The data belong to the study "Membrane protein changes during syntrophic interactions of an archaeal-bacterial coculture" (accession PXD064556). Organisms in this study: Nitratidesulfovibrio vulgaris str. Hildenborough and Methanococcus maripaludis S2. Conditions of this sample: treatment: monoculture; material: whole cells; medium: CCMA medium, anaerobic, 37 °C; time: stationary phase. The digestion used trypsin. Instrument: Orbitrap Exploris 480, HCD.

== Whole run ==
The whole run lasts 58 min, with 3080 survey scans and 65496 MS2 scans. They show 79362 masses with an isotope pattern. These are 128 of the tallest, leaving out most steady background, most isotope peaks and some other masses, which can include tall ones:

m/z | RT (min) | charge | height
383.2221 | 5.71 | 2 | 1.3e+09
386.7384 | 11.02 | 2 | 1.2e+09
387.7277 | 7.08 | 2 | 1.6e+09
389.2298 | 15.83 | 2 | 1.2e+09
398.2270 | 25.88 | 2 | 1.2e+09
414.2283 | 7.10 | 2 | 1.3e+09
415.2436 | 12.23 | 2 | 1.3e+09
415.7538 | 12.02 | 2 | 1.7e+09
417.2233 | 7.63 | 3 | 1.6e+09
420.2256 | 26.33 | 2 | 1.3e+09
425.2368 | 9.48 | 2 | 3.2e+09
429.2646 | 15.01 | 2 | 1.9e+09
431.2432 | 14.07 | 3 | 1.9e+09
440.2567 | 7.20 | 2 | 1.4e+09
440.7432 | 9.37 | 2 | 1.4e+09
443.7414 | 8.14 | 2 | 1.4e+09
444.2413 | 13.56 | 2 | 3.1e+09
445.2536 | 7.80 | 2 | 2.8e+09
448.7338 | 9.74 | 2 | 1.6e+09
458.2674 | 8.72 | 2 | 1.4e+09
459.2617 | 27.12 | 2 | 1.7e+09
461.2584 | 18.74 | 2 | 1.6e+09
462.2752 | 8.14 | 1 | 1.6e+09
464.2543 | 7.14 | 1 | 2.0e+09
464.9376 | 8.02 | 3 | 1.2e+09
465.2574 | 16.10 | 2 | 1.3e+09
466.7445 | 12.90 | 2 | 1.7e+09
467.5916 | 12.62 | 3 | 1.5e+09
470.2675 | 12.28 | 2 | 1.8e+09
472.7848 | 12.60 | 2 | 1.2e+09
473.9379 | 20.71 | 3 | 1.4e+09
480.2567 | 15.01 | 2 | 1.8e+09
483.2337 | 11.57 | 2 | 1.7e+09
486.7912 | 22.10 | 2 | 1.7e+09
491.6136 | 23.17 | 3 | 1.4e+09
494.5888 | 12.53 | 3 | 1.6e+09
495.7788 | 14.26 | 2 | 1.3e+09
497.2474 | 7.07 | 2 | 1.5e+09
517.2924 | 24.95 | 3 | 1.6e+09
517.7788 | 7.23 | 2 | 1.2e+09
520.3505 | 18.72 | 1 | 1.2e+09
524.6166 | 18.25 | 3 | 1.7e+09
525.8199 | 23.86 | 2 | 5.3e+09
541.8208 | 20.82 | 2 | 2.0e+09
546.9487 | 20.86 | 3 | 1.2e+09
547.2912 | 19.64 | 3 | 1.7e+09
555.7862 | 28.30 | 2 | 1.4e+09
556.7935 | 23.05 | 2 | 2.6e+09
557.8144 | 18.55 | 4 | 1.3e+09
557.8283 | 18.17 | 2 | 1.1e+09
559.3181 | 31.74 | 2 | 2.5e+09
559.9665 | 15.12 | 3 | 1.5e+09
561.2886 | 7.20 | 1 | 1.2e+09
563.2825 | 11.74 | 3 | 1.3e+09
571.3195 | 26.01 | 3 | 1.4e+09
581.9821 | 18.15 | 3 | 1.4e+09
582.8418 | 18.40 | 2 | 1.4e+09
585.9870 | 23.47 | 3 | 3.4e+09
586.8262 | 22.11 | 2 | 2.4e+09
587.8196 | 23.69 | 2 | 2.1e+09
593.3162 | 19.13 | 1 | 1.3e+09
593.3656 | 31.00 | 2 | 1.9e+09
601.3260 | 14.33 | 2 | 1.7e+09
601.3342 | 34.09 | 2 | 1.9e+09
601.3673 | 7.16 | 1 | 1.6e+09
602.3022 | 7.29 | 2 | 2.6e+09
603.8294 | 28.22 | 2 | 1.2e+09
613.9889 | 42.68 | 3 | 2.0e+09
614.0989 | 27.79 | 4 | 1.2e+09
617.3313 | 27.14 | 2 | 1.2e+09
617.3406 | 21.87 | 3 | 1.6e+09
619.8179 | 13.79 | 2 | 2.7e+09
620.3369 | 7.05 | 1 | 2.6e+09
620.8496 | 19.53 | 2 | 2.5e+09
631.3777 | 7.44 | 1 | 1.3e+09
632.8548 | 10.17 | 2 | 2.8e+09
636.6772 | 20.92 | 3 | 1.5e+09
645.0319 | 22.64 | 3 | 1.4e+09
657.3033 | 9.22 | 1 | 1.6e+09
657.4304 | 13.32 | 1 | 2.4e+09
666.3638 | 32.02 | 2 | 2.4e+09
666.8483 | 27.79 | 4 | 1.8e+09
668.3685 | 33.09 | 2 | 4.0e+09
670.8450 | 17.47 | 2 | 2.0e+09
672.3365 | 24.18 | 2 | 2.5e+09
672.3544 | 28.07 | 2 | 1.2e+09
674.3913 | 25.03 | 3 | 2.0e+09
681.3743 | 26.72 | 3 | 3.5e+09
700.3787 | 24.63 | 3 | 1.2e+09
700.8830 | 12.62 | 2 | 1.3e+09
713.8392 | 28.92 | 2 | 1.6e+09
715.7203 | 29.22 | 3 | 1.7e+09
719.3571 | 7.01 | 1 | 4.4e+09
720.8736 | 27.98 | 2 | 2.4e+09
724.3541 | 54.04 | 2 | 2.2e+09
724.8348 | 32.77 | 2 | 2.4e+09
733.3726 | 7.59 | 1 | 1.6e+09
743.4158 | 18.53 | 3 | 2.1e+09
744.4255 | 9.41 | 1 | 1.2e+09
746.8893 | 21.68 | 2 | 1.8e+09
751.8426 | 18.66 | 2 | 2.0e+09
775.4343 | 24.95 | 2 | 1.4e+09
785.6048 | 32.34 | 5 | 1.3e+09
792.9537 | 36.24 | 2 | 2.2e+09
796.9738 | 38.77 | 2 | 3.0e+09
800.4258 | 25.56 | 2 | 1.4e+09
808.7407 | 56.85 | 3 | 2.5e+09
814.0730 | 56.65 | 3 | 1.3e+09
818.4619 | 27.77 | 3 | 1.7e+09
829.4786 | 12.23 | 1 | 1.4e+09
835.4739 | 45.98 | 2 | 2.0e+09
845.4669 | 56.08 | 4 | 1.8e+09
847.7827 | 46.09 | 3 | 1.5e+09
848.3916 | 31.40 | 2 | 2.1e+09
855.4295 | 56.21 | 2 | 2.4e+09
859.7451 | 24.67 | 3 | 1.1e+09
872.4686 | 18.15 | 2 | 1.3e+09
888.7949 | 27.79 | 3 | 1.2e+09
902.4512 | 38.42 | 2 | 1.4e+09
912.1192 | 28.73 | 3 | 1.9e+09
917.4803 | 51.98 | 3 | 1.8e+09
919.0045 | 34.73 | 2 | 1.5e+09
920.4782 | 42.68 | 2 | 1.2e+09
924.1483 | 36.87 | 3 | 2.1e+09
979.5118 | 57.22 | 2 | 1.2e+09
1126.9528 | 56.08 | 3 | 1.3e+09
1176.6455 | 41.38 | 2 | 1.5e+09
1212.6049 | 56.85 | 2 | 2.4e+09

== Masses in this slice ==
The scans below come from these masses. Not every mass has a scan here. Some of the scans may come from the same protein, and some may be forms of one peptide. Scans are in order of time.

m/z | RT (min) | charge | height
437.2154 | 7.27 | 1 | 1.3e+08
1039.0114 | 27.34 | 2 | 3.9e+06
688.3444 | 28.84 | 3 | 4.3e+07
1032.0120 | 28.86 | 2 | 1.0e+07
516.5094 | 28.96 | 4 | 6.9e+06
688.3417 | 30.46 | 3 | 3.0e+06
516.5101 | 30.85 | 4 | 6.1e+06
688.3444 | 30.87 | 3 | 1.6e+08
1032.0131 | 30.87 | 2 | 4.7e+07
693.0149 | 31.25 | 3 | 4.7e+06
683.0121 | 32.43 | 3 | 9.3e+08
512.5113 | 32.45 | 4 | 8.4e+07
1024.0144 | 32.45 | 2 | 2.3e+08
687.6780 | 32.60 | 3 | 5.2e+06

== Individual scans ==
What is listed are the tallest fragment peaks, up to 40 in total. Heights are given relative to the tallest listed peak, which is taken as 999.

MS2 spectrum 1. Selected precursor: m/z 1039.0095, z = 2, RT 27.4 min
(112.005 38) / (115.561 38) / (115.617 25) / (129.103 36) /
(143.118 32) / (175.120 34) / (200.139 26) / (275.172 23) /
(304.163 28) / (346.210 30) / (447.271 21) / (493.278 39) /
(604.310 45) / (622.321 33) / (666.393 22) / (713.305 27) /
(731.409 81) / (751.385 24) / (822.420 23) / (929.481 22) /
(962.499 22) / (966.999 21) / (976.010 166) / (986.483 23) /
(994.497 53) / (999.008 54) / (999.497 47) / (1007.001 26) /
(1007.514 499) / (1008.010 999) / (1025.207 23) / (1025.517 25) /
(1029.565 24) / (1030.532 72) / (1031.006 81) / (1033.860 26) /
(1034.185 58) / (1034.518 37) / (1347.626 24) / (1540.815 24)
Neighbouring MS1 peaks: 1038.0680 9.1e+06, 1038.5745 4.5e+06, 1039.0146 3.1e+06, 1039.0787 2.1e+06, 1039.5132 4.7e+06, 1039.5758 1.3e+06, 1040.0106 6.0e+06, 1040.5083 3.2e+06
Putative peptide: M(ox)FRFDKEQMIIEFAGAK
Reliability: highly likely, 85%
Source protein: a variant or close relative of Tetrahydromethanopterin S-methyltransferase subunit H (mtrH, Q6LWY7)
What each peak is: 275.172 (y3), 346.210 (y4), 493.278 (y5), 622.321 (y6), 713.305 (b5), 129.103 (y1-H2O), 200.139 (y2-H2O), 604.310 (y6-H2O), 962.499 (y9-NH3)

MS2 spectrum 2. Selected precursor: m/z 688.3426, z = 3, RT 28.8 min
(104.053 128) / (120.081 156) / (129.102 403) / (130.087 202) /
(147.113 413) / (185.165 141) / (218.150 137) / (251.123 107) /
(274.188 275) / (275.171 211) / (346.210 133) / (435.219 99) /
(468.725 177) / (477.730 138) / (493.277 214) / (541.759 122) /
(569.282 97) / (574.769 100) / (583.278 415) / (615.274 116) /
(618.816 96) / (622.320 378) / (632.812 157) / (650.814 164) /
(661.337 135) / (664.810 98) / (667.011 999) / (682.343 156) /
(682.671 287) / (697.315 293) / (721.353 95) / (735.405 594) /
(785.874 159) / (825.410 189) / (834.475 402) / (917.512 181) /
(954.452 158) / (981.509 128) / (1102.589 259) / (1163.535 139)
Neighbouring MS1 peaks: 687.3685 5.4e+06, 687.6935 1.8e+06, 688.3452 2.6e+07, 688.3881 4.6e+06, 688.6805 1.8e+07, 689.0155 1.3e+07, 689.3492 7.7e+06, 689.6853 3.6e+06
Putative peptide: MFRFDKEQM(ox)VIEFAGAK
Reliability: almost certain, 99%
Source protein: Tetrahydromethanopterin S-methyltransferase subunit H (mtrH, Q6LWY7)
What each peak is: 147.113 (y1), 218.150 (y2), 275.171 (y3), 346.210 (y4), 493.277 (y5), 622.320 (y6), 735.405 (y7), 834.475 (y8), 981.509 (y9), 435.219 (b3), 697.315 (b5), 825.410 (b6), 954.452 (b7), 477.730 (b7++), 541.759 (b8++), 615.274 (b9++), 664.810 (b10++), 721.353 (b11++), 785.874 (b12++), 129.102 (y1-H2O), 130.087 (y1-NH3), 917.512 (y9-CH4SO), 468.725 (b7-H2O++), 251.123 (a2), 667.011 (precursor-CH4SO+++), 682.343 (precursor-H2O+++), 682.671 (precursor-NH3+++), 104.053 (imm(M)), 120.081 (imm(F))

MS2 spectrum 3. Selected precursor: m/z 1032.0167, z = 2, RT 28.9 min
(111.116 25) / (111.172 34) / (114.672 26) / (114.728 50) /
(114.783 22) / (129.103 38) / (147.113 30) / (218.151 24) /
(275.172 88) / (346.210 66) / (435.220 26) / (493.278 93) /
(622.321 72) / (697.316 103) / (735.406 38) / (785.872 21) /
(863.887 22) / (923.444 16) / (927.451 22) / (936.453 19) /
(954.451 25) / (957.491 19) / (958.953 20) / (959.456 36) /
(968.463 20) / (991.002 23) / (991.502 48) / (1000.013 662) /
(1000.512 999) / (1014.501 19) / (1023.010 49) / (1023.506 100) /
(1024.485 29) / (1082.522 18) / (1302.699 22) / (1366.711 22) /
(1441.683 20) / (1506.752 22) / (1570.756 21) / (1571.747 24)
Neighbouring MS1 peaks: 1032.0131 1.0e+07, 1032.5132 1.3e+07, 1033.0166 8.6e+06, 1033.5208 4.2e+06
Same neutral mass as scan 2, in a different charge state and at about the same time. Shared peaks include that scan's b12++, y1, y2, y3, y4, y5, y6 and y7.
Putative peptide: MFRFDKEQM(ox)VIEFAGAK
Reliability: almost certain, 99%
Source protein: Tetrahydromethanopterin S-methyltransferase subunit H (mtrH, Q6LWY7)
What each peak is: 147.113 (y1), 218.151 (y2), 275.172 (y3), 346.210 (y4), 493.278 (y5), 622.321 (y6), 735.406 (y7), 1366.711 (y12), 435.220 (b3), 697.316 (b5), 954.451 (b7), 1082.522 (b8), 1441.683 (b11), 1570.756 (b12), 785.872 (b12++), 923.444 (b15++), 958.953 (b16++), 129.103 (y1-H2O), 957.491 (y16-H2O++), 936.453 (b7-H2O), 1506.752 (b12-CH4SO), 1000.013 (precursor-CH4SO++), 1023.010 (precursor-H2O++), 1023.506 (precursor-NH3++), 959.456 (b16++ 13C), 1000.512 (precursor-CH4SO++ 13C), 1571.747 (b12 13C)

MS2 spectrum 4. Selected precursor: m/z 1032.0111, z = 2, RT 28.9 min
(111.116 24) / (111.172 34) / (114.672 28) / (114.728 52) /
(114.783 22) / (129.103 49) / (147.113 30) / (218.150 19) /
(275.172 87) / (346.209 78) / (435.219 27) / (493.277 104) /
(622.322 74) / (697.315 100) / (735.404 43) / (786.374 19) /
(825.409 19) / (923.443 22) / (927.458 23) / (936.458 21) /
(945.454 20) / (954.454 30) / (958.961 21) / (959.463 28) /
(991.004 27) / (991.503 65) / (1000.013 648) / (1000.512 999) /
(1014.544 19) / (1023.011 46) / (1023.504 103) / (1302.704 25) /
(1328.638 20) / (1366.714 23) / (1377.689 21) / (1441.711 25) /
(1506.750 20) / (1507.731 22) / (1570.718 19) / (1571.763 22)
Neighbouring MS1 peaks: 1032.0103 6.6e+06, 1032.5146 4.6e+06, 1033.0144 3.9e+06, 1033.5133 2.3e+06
Same neutral mass as scan 2, at another charge and at about the same time. The peaks in common include that scan's b7, y1, y2, y3, y4, y5, y6 and y7.
Putative peptide: MFRFDKEQM(ox)VIEFAGAK
Reliability: almost certain, 99%
Source protein: Tetrahydromethanopterin S-methyltransferase subunit H (mtrH, Q6LWY7)
What each peak is: 147.113 (y1), 218.150 (y2), 275.172 (y3), 346.209 (y4), 493.277 (y5), 622.322 (y6), 735.404 (y7), 1366.714 (y12), 435.219 (b3), 697.315 (b5), 825.409 (b6), 954.454 (b7), 1441.711 (b11), 923.443 (b15++), 958.961 (b16++), 129.103 (y1-H2O), 1302.704 (y12-CH4SO), 1506.750 (b12-CH4SO), 1000.013 (precursor-CH4SO++), 1023.011 (precursor-H2O++), 1023.504 (precursor-NH3++), 959.463 (b16++ 13C), 1000.512 (precursor-CH4SO++ 13C)

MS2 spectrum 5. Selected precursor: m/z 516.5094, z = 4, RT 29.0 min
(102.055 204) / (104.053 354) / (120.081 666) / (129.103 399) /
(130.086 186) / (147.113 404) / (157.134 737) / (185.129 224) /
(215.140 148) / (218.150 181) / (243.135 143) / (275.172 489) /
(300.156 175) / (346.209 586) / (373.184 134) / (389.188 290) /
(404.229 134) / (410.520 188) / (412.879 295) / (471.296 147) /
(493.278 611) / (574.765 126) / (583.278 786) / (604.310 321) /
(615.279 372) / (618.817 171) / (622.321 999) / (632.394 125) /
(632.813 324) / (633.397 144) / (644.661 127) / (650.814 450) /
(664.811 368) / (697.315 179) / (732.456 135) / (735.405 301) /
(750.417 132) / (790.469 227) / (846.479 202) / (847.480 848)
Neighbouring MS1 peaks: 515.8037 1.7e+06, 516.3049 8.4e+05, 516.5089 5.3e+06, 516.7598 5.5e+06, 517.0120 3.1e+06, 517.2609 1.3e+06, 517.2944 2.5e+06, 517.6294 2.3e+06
Same neutral mass as scan 4, in a different charge state and at about the same time. Shared peaks include that scan's b5, y1, y2, y3, y4, y5, y6 and y7.
Putative peptide: MFRFDKEQM(ox)VIEFAGAK
Reliability: highly likely, 95%
Source protein: Tetrahydromethanopterin S-methyltransferase subunit H (mtrH, Q6LWY7)
What each peak is: 147.113 (y1), 218.150 (y2), 275.172 (y3), 346.209 (y4), 493.278 (y5), 622.321 (y6), 735.405 (y7), 644.661 (y16+++), 697.315 (b5), 615.279 (b9++), 410.520 (b9+++), 664.811 (b10++), 129.103 (y1-H2O), 130.086 (y1-NH3), 604.310 (y6-H2O), 215.140 (int IE-CO), 243.135 (int IE), 102.055 (imm(E)), 104.053 (imm(M)), 120.081 (imm(F))

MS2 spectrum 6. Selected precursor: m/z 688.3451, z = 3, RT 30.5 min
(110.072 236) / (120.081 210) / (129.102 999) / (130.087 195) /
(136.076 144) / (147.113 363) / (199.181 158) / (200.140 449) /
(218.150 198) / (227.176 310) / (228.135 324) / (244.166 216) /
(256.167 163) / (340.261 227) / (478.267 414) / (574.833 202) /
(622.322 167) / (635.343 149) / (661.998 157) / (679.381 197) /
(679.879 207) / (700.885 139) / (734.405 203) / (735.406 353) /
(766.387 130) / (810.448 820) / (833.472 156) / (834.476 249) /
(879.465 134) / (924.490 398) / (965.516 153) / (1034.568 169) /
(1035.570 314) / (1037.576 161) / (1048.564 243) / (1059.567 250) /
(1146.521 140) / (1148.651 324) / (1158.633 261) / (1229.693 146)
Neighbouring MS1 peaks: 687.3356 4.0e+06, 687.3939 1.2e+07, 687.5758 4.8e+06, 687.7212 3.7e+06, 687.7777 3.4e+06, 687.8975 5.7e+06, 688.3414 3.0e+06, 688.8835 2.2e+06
The same neutral mass as scan 5, in a different charge state, but 2 min later. A modification may sit on another residue here, which would move the fragments between the two sites. Recurring here: that scan's y1, y2, y6 and y7.
Putative peptide: M(ox)FRFDKEQMVIEFAGAK
Reliability: more likely than not, 80%
Close rivals: MFRFDKEQM(ox)VIEFAGAK, less likely, 10%
Too few site-determining ions to place the modification firmly.
Source protein: Tetrahydromethanopterin S-methyltransferase subunit H (mtrH, Q6LWY7)
What each peak is (top candidate): 147.113 (y1), 218.150 (y2), 622.322 (y6), 735.406 (y7), 834.476 (y8), 965.516 (y9), 129.102 (y1-H2O), 130.087 (y1-NH3), 200.140 (y2-H2O), 120.081 (imm(F))

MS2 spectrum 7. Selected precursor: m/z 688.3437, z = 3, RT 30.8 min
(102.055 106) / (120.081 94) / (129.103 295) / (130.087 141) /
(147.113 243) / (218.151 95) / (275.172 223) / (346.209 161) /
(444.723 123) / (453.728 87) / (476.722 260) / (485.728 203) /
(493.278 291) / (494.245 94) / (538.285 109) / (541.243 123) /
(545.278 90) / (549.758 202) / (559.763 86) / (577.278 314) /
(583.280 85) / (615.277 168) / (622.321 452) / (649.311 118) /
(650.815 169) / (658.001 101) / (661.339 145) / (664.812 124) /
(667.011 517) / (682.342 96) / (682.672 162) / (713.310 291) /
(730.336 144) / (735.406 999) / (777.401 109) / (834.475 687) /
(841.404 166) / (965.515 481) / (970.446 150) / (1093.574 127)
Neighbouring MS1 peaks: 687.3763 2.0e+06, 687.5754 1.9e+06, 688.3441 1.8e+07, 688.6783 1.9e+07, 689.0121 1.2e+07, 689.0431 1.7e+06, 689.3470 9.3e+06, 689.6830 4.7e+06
The same neutral mass as scan 5, in a different charge state, but 2 min later. A modification may sit on another residue here, which would move the fragments between the two sites. Recurring here: that scan's b10++, y1, y2, y3, y4, y5, y6 and y7.
Putative peptide: M(ox)FRFDKEQMVIEFAGAK
Reliability: almost certain, 99%
Source protein: Tetrahydromethanopterin S-methyltransferase subunit H (mtrH, Q6LWY7)
What each peak is: 147.113 (y1), 218.151 (y2), 275.172 (y3), 346.209 (y4), 493.278 (y5), 622.321 (y6), 735.406 (y7), 834.475 (y8), 965.515 (y9), 1093.574 (y10), 713.310 (b5), 841.404 (b6), 970.446 (b7), 485.728 (b7++), 549.758 (b8++), 615.277 (b9++), 664.812 (b10++), 129.103 (y1-H2O), 130.087 (y1-NH3), 538.285 (y10-H2O++), 649.311 (b5-CH4SO), 777.401 (b6-CH4SO), 476.722 (b7-H2O++), 541.243 (b8-NH3++), 667.011 (precursor-CH4SO+++), 682.342 (precursor-H2O+++), 682.672 (precursor-NH3+++), 102.055 (imm(E)), 120.081 (imm(F))

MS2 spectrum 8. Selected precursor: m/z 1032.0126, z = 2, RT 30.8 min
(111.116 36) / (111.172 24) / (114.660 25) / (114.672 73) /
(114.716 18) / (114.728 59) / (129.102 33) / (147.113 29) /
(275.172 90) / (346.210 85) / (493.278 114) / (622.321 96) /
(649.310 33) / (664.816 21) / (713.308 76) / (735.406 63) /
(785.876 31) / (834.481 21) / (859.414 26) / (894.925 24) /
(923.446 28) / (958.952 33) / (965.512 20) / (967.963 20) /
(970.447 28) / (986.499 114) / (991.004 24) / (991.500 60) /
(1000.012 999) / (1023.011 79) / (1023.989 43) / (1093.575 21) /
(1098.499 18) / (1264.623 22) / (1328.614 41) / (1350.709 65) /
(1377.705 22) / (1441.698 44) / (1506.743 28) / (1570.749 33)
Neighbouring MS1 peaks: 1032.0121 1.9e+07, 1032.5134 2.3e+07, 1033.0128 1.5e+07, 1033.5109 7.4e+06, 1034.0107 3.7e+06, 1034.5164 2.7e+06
The same neutral mass as scan 7, in a different charge state and at about the same time. The peaks in common include scan 7's y3, y4, y5, y6, y7, y8, y9 and y10.
Putative peptide: M(ox)FRFDKEQMVIEFAGAK
Reliability: almost certain, 99%
Source protein: Tetrahydromethanopterin S-methyltransferase subunit H (mtrH, Q6LWY7)
What each peak is: 147.113 (y1), 275.172 (y3), 346.210 (y4), 493.278 (y5), 622.321 (y6), 735.406 (y7), 834.481 (y8), 965.512 (y9), 1093.575 (y10), 1350.709 (y12), 713.308 (b5), 970.447 (b7), 1098.499 (b8), 1328.614 (b10), 664.816 (b10++), 1441.698 (b11), 1570.749 (b12), 785.876 (b12++), 859.414 (b13++), 894.925 (b14++), 923.446 (b15++), 958.952 (b16++), 129.102 (y1-H2O), 649.310 (b5-CH4SO), 1264.623 (b10-CH4SO), 1377.705 (b11-CH4SO), 1506.743 (b12-CH4SO), 1000.012 (precursor-CH4SO++), 1023.011 (precursor-H2O++)

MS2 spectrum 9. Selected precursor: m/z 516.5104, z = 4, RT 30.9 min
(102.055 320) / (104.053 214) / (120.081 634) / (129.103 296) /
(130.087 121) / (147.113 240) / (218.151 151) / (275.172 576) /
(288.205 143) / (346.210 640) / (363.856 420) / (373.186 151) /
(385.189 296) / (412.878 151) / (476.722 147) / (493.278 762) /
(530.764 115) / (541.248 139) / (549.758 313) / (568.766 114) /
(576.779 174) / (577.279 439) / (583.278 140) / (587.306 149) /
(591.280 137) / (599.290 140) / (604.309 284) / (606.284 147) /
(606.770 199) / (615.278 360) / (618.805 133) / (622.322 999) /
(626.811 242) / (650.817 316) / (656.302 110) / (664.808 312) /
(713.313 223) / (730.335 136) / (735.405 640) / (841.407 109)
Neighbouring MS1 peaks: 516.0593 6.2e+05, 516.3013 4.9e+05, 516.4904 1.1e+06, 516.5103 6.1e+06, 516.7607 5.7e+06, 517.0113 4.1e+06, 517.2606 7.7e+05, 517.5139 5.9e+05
The same neutral mass as scan 8, at another charge and at about the same time. Shared peaks include that scan's b5, b10++, y1, y3, y4, y5, y6 and y7.
Putative peptide: M(ox)FRFDKEQMVIEFAGAK
Reliability: almost certain, 99%
Source protein: Tetrahydromethanopterin S-methyltransferase subunit H (mtrH, Q6LWY7)
What each peak is: 147.113 (y1), 218.151 (y2), 275.172 (y3), 346.210 (y4), 493.278 (y5), 622.322 (y6), 735.405 (y7), 713.313 (b5), 841.407 (b6), 549.758 (b8++), 615.278 (b9++), 664.808 (b10++), 129.103 (y1-H2O), 130.087 (y1-NH3), 604.309 (y6-H2O), 476.722 (b7-H2O++), 541.248 (b8-NH3++), 606.770 (b9-NH3++), 656.302 (b10-NH3++), 102.055 (imm(E)), 104.053 (imm(M)), 120.081 (imm(F))

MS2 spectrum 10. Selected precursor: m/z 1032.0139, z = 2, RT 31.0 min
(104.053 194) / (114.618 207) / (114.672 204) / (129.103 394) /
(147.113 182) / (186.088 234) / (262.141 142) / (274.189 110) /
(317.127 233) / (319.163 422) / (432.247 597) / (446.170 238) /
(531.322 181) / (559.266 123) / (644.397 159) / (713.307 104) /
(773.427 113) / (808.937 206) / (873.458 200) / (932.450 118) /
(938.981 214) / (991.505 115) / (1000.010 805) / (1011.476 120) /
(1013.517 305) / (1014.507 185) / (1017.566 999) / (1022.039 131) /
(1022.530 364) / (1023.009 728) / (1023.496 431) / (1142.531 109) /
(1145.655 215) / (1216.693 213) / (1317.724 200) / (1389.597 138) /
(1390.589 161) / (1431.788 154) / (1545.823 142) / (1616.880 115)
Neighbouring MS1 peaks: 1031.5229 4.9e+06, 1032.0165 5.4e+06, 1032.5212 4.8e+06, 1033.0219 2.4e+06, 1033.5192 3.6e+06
Putative peptide: NAMEANNTAKPFELVLGDK selected as M+1
Reliability: highly likely, 90%
What each peak is: 147.113 (y1), 262.141 (y2), 319.163 (y3), 432.247 (y4), 531.322 (y5), 644.397 (y6), 1017.566 (y9), 1145.655 (y10), 1216.693 (y11), 1317.724 (y12), 1431.788 (y13), 1545.823 (y14), 1616.880 (y15), 808.937 (y15++), 873.458 (y16++), 938.981 (y17++), 186.088 (b2), 317.127 (b3), 446.170 (b4), 1142.531 (b11), 129.103 (y1-H2O), 1022.530 (precursor-H2O++), 1023.009 (precursor-NH3++), 104.053 (imm(M))

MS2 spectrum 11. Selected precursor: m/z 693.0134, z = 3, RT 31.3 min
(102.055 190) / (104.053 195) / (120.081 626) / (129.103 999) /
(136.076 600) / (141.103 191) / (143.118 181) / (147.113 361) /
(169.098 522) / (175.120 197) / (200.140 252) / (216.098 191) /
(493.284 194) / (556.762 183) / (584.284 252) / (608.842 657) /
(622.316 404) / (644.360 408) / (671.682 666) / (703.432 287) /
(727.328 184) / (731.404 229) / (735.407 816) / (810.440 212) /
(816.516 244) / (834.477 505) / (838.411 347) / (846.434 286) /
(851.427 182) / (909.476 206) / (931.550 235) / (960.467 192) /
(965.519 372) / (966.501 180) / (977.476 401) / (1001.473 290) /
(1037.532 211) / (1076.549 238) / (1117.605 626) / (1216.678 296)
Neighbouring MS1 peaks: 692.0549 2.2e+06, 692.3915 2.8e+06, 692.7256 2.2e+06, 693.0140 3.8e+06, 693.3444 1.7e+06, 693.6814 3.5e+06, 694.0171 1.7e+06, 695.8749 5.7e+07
Putative peptide: M(ox)FRFD(me)KEQMVIEFAGAK
Reliability: less likely, 20%
Close rivals: M(ox)FR(me)FDKEQMVIEFAGAK, less likely, 15%
Too few site-determining ions to place the modification firmly.
Source protein: Tetrahydromethanopterin S-methyltransferase subunit H (mtrH, Q6LWY7), if the peptide is right
What each peak is (top candidate): 147.113 (y1), 493.284 (y5), 622.316 (y6), 735.407 (y7), 834.477 (y8), 965.519 (y9), 727.328 (b5), 556.762 (b8++), 129.103 (y1-H2O), 200.140 (y2-H2O), 1076.549 (y10-NH3), 671.682 (precursor-CH4SO+++), 102.055 (imm(E)), 104.053 (imm(M)), 120.081 (imm(F))

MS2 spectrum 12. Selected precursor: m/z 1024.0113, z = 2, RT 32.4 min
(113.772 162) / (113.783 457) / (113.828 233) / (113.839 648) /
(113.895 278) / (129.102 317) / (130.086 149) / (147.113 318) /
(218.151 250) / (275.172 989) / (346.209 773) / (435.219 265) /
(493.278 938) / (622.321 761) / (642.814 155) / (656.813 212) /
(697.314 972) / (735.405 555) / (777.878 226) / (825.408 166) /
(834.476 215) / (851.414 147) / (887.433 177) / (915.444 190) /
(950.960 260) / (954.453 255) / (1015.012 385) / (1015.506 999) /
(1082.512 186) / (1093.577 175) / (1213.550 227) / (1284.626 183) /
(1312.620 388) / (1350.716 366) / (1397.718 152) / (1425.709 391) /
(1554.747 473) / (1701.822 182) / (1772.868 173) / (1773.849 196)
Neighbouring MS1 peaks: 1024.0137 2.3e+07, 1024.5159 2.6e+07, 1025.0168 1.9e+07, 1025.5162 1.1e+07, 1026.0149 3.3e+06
Against scan 2, the neutral mass is about 16.00 Da lighter. The peaks in common include that scan's y1, y2, y3, y4, y5, y6, y7 and y8. Moved by the same mass, divided by the ion's charge: that scan's b10++ to 656.813, b12++ to 777.878.
Putative peptide: MFRFDKEQMVIEFAGAK
Reliability: almost certain, 99%
Source protein: Tetrahydromethanopterin S-methyltransferase subunit H (mtrH, Q6LWY7)
What each peak is: 147.113 (y1), 218.151 (y2), 275.172 (y3), 346.209 (y4), 493.278 (y5), 622.321 (y6), 735.405 (y7), 834.476 (y8), 1093.577 (y10), 1350.716 (y12), 435.219 (b3), 697.314 (b5), 825.408 (b6), 954.453 (b7), 1082.512 (b8), 1213.550 (b9), 1312.620 (b10), 656.813 (b10++), 1425.709 (b11), 1554.747 (b12), 777.878 (b12++), 1701.822 (b13), 851.414 (b13++), 1772.868 (b14), 915.444 (b15++), 950.960 (b16++), 129.102 (y1-H2O), 130.086 (y1-NH3), 1284.626 (a10), 1397.718 (a11), 1015.012 (precursor-H2O++), 1015.506 (precursor-NH3++)

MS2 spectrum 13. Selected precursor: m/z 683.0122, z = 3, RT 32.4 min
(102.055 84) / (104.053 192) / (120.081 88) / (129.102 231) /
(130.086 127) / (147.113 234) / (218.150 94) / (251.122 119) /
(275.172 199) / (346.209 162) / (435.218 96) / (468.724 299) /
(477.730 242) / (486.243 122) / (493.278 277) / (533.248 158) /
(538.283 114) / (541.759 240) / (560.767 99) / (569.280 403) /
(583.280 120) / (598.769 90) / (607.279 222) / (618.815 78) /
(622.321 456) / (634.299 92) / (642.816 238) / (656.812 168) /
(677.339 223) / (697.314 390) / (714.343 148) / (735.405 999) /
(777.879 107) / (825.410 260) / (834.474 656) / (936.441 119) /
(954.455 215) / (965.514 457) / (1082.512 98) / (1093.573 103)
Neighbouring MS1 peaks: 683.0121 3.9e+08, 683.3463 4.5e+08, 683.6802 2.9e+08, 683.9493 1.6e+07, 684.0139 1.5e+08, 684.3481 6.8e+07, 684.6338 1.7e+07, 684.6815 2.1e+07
Same neutral mass as scan 12, in a different charge state and at about the same time. The peaks in common include scan 12's y2, y3, y4, y5, y6, y7, y8 and y10.
Putative peptide: MFRFDKEQMVIEFAGAK
Reliability: almost certain, 99%
Source protein: Tetrahydromethanopterin S-methyltransferase subunit H (mtrH, Q6LWY7)
What each peak is: 147.113 (y1), 218.150 (y2), 275.172 (y3), 346.209 (y4), 493.278 (y5), 622.321 (y6), 735.405 (y7), 834.474 (y8), 965.514 (y9), 1093.573 (y10), 435.218 (b3), 697.314 (b5), 825.410 (b6), 954.455 (b7), 477.730 (b7++), 1082.512 (b8), 541.759 (b8++), 607.279 (b9++), 656.812 (b10++), 777.879 (b12++), 129.102 (y1-H2O), 130.086 (y1-NH3), 538.283 (y10-H2O++), 936.441 (b7-H2O), 468.724 (b7-H2O++), 533.248 (b8-NH3++), 598.769 (b9-NH3++), 251.122 (a2), 677.339 (precursor-NH3+++), 102.055 (imm(E)), 104.053 (imm(M)), 120.081 (imm(F))

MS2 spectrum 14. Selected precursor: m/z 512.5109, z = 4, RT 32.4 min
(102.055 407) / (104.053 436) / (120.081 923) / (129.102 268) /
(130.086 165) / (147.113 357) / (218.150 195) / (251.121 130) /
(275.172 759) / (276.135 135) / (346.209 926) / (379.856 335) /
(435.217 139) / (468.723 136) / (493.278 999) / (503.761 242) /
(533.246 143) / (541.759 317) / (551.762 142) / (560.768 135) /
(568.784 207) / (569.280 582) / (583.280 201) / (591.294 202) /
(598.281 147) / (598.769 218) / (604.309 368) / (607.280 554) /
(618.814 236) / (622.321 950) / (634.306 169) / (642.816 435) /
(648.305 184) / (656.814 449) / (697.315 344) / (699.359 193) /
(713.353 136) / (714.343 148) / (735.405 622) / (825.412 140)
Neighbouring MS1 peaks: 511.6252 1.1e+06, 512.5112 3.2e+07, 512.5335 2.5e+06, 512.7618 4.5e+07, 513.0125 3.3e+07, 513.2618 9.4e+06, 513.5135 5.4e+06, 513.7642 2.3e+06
Same neutral mass as scan 13, in a different charge state and at about the same time. The peaks in common include scan 13's b10++, y1, y2, y3, y4, y5, y6 and y7.
Putative peptide: MFRFDKEQMVIEFAGAK
Reliability: almost certain, 99%
Source protein: Tetrahydromethanopterin S-methyltransferase subunit H (mtrH, Q6LWY7)
What each peak is: 147.113 (y1), 218.150 (y2), 275.172 (y3), 346.209 (y4), 493.278 (y5), 622.321 (y6), 735.405 (y7), 435.217 (b3), 697.315 (b5), 825.412 (b6), 541.759 (b8++), 607.280 (b9++), 656.814 (b10++), 713.353 (b11++), 634.306 (b16+++), 129.102 (y1-H2O), 130.086 (y1-NH3), 604.309 (y6-H2O), 468.723 (b7-H2O++), 533.246 (b8-NH3++), 598.769 (b9-NH3++), 648.305 (b10-NH3++), 251.121 (a2), 276.135 (int FAG), 102.055 (imm(E)), 104.053 (imm(M)), 120.081 (imm(F))

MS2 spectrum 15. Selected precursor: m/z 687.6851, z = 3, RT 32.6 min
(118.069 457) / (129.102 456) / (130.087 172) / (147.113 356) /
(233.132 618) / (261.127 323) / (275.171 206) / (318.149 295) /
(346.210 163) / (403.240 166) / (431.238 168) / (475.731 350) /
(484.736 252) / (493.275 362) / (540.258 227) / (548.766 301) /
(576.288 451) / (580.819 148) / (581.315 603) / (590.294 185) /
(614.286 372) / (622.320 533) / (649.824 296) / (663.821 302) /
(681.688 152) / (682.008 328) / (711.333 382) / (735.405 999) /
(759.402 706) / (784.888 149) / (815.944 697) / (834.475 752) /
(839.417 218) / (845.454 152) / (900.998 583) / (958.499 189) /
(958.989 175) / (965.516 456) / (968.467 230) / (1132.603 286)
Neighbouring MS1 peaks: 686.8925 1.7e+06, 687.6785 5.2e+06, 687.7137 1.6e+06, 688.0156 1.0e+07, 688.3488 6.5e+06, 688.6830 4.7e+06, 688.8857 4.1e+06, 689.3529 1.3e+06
Against scan 1, the neutral mass is about 15.97 Da lighter. The peaks in common include scan 1's y3, y4, y5 and y6.
Putative peptide: MFRFDKEQMIIEFAGAK
Reliability: highly likely, 90%
Source protein: a variant or close relative of Tetrahydromethanopterin S-methyltransferase subunit H (mtrH, Q6LWY7)
What each peak is: 147.113 (y1), 275.171 (y3), 346.210 (y4), 493.275 (y5), 622.320 (y6), 735.405 (y7), 965.516 (y16++), 663.821 (b10++), 784.888 (b12++), 129.102 (y1-H2O), 130.087 (y1-NH3), 681.688 (precursor-H2O+++), 682.008 (precursor-NH3+++)

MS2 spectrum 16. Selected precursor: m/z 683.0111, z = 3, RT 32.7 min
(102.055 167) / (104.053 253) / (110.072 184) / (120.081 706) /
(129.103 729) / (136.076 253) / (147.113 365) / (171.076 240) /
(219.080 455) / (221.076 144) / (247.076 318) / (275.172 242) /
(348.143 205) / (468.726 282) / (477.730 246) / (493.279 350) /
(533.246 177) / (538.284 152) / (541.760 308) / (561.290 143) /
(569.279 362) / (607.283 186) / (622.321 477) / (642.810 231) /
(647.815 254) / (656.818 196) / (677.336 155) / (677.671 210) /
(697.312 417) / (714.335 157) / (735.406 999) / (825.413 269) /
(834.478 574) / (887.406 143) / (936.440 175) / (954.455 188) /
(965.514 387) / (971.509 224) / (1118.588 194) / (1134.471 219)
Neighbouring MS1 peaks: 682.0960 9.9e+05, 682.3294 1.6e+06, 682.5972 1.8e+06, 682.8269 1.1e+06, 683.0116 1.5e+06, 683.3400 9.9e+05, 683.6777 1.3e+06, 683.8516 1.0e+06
The same neutral mass as scan 14, at another charge and at about the same time. Shared peaks include that scan's b8++, b9++, b10++, y1, y3, y5, y6 and y7.
Putative peptide: MFRFDKEQMVIEFAGAK
Reliability: almost certain, 99%
Source protein: Tetrahydromethanopterin S-methyltransferase subunit H (mtrH, Q6LWY7)
What each peak is: 147.113 (y1), 275.172 (y3), 493.279 (y5), 622.321 (y6), 735.406 (y7), 834.478 (y8), 965.514 (y9), 697.312 (b5), 825.413 (b6), 954.455 (b7), 477.730 (b7++), 541.760 (b8++), 607.283 (b9++), 656.818 (b10++), 129.103 (y1-H2O), 538.284 (y10-H2O++), 936.440 (b7-H2O), 468.726 (b7-H2O++), 533.246 (b8-NH3++), 647.815 (b10-H2O++), 677.336 (precursor-NH3+++), 102.055 (imm(E)), 104.053 (imm(M)), 120.081 (imm(F)), 677.671 (precursor-NH3+++ 13C)

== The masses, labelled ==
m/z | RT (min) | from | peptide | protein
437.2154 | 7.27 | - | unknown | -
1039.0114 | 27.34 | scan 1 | M(ox)FRFDKEQMIIEFAGAK | a variant or close relative of mtrH
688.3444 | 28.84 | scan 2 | MFRFDKEQM(ox)VIEFAGAK | mtrH
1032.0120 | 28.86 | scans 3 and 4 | MFRFDKEQM(ox)VIEFAGAK | mtrH
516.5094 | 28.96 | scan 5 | MFRFDKEQM(ox)VIEFAGAK | mtrH
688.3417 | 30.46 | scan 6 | M(ox)FRFDKEQMVIEFAGAK (site uncertain) | mtrH
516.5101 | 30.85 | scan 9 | M(ox)FRFDKEQMVIEFAGAK | mtrH
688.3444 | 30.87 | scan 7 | M(ox)FRFDKEQMVIEFAGAK | mtrH
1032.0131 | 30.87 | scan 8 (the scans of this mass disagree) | M(ox)FRFDKEQMVIEFAGAK | mtrH
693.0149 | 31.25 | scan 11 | M(ox)FRFD(me)KEQMVIEFAGAK (only a guess) | mtrH, if the peptide is right
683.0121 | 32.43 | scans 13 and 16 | MFRFDKEQMVIEFAGAK | mtrH
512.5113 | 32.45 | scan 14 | MFRFDKEQMVIEFAGAK | mtrH
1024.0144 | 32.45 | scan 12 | MFRFDKEQMVIEFAGAK | mtrH
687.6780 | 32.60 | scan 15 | MFRFDKEQMIIEFAGAK | a variant or close relative of mtrH

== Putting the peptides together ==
- Scans 1, 2, 3, 4, 5, 6, 7, 8, 9, 12, 13, 14, 15 and 16: 2 peptides of Tetrahydromethanopterin S-methyltransferase subunit H (mtrH, Q6LWY7) or of its close relatives. Scan 11 may belong here too.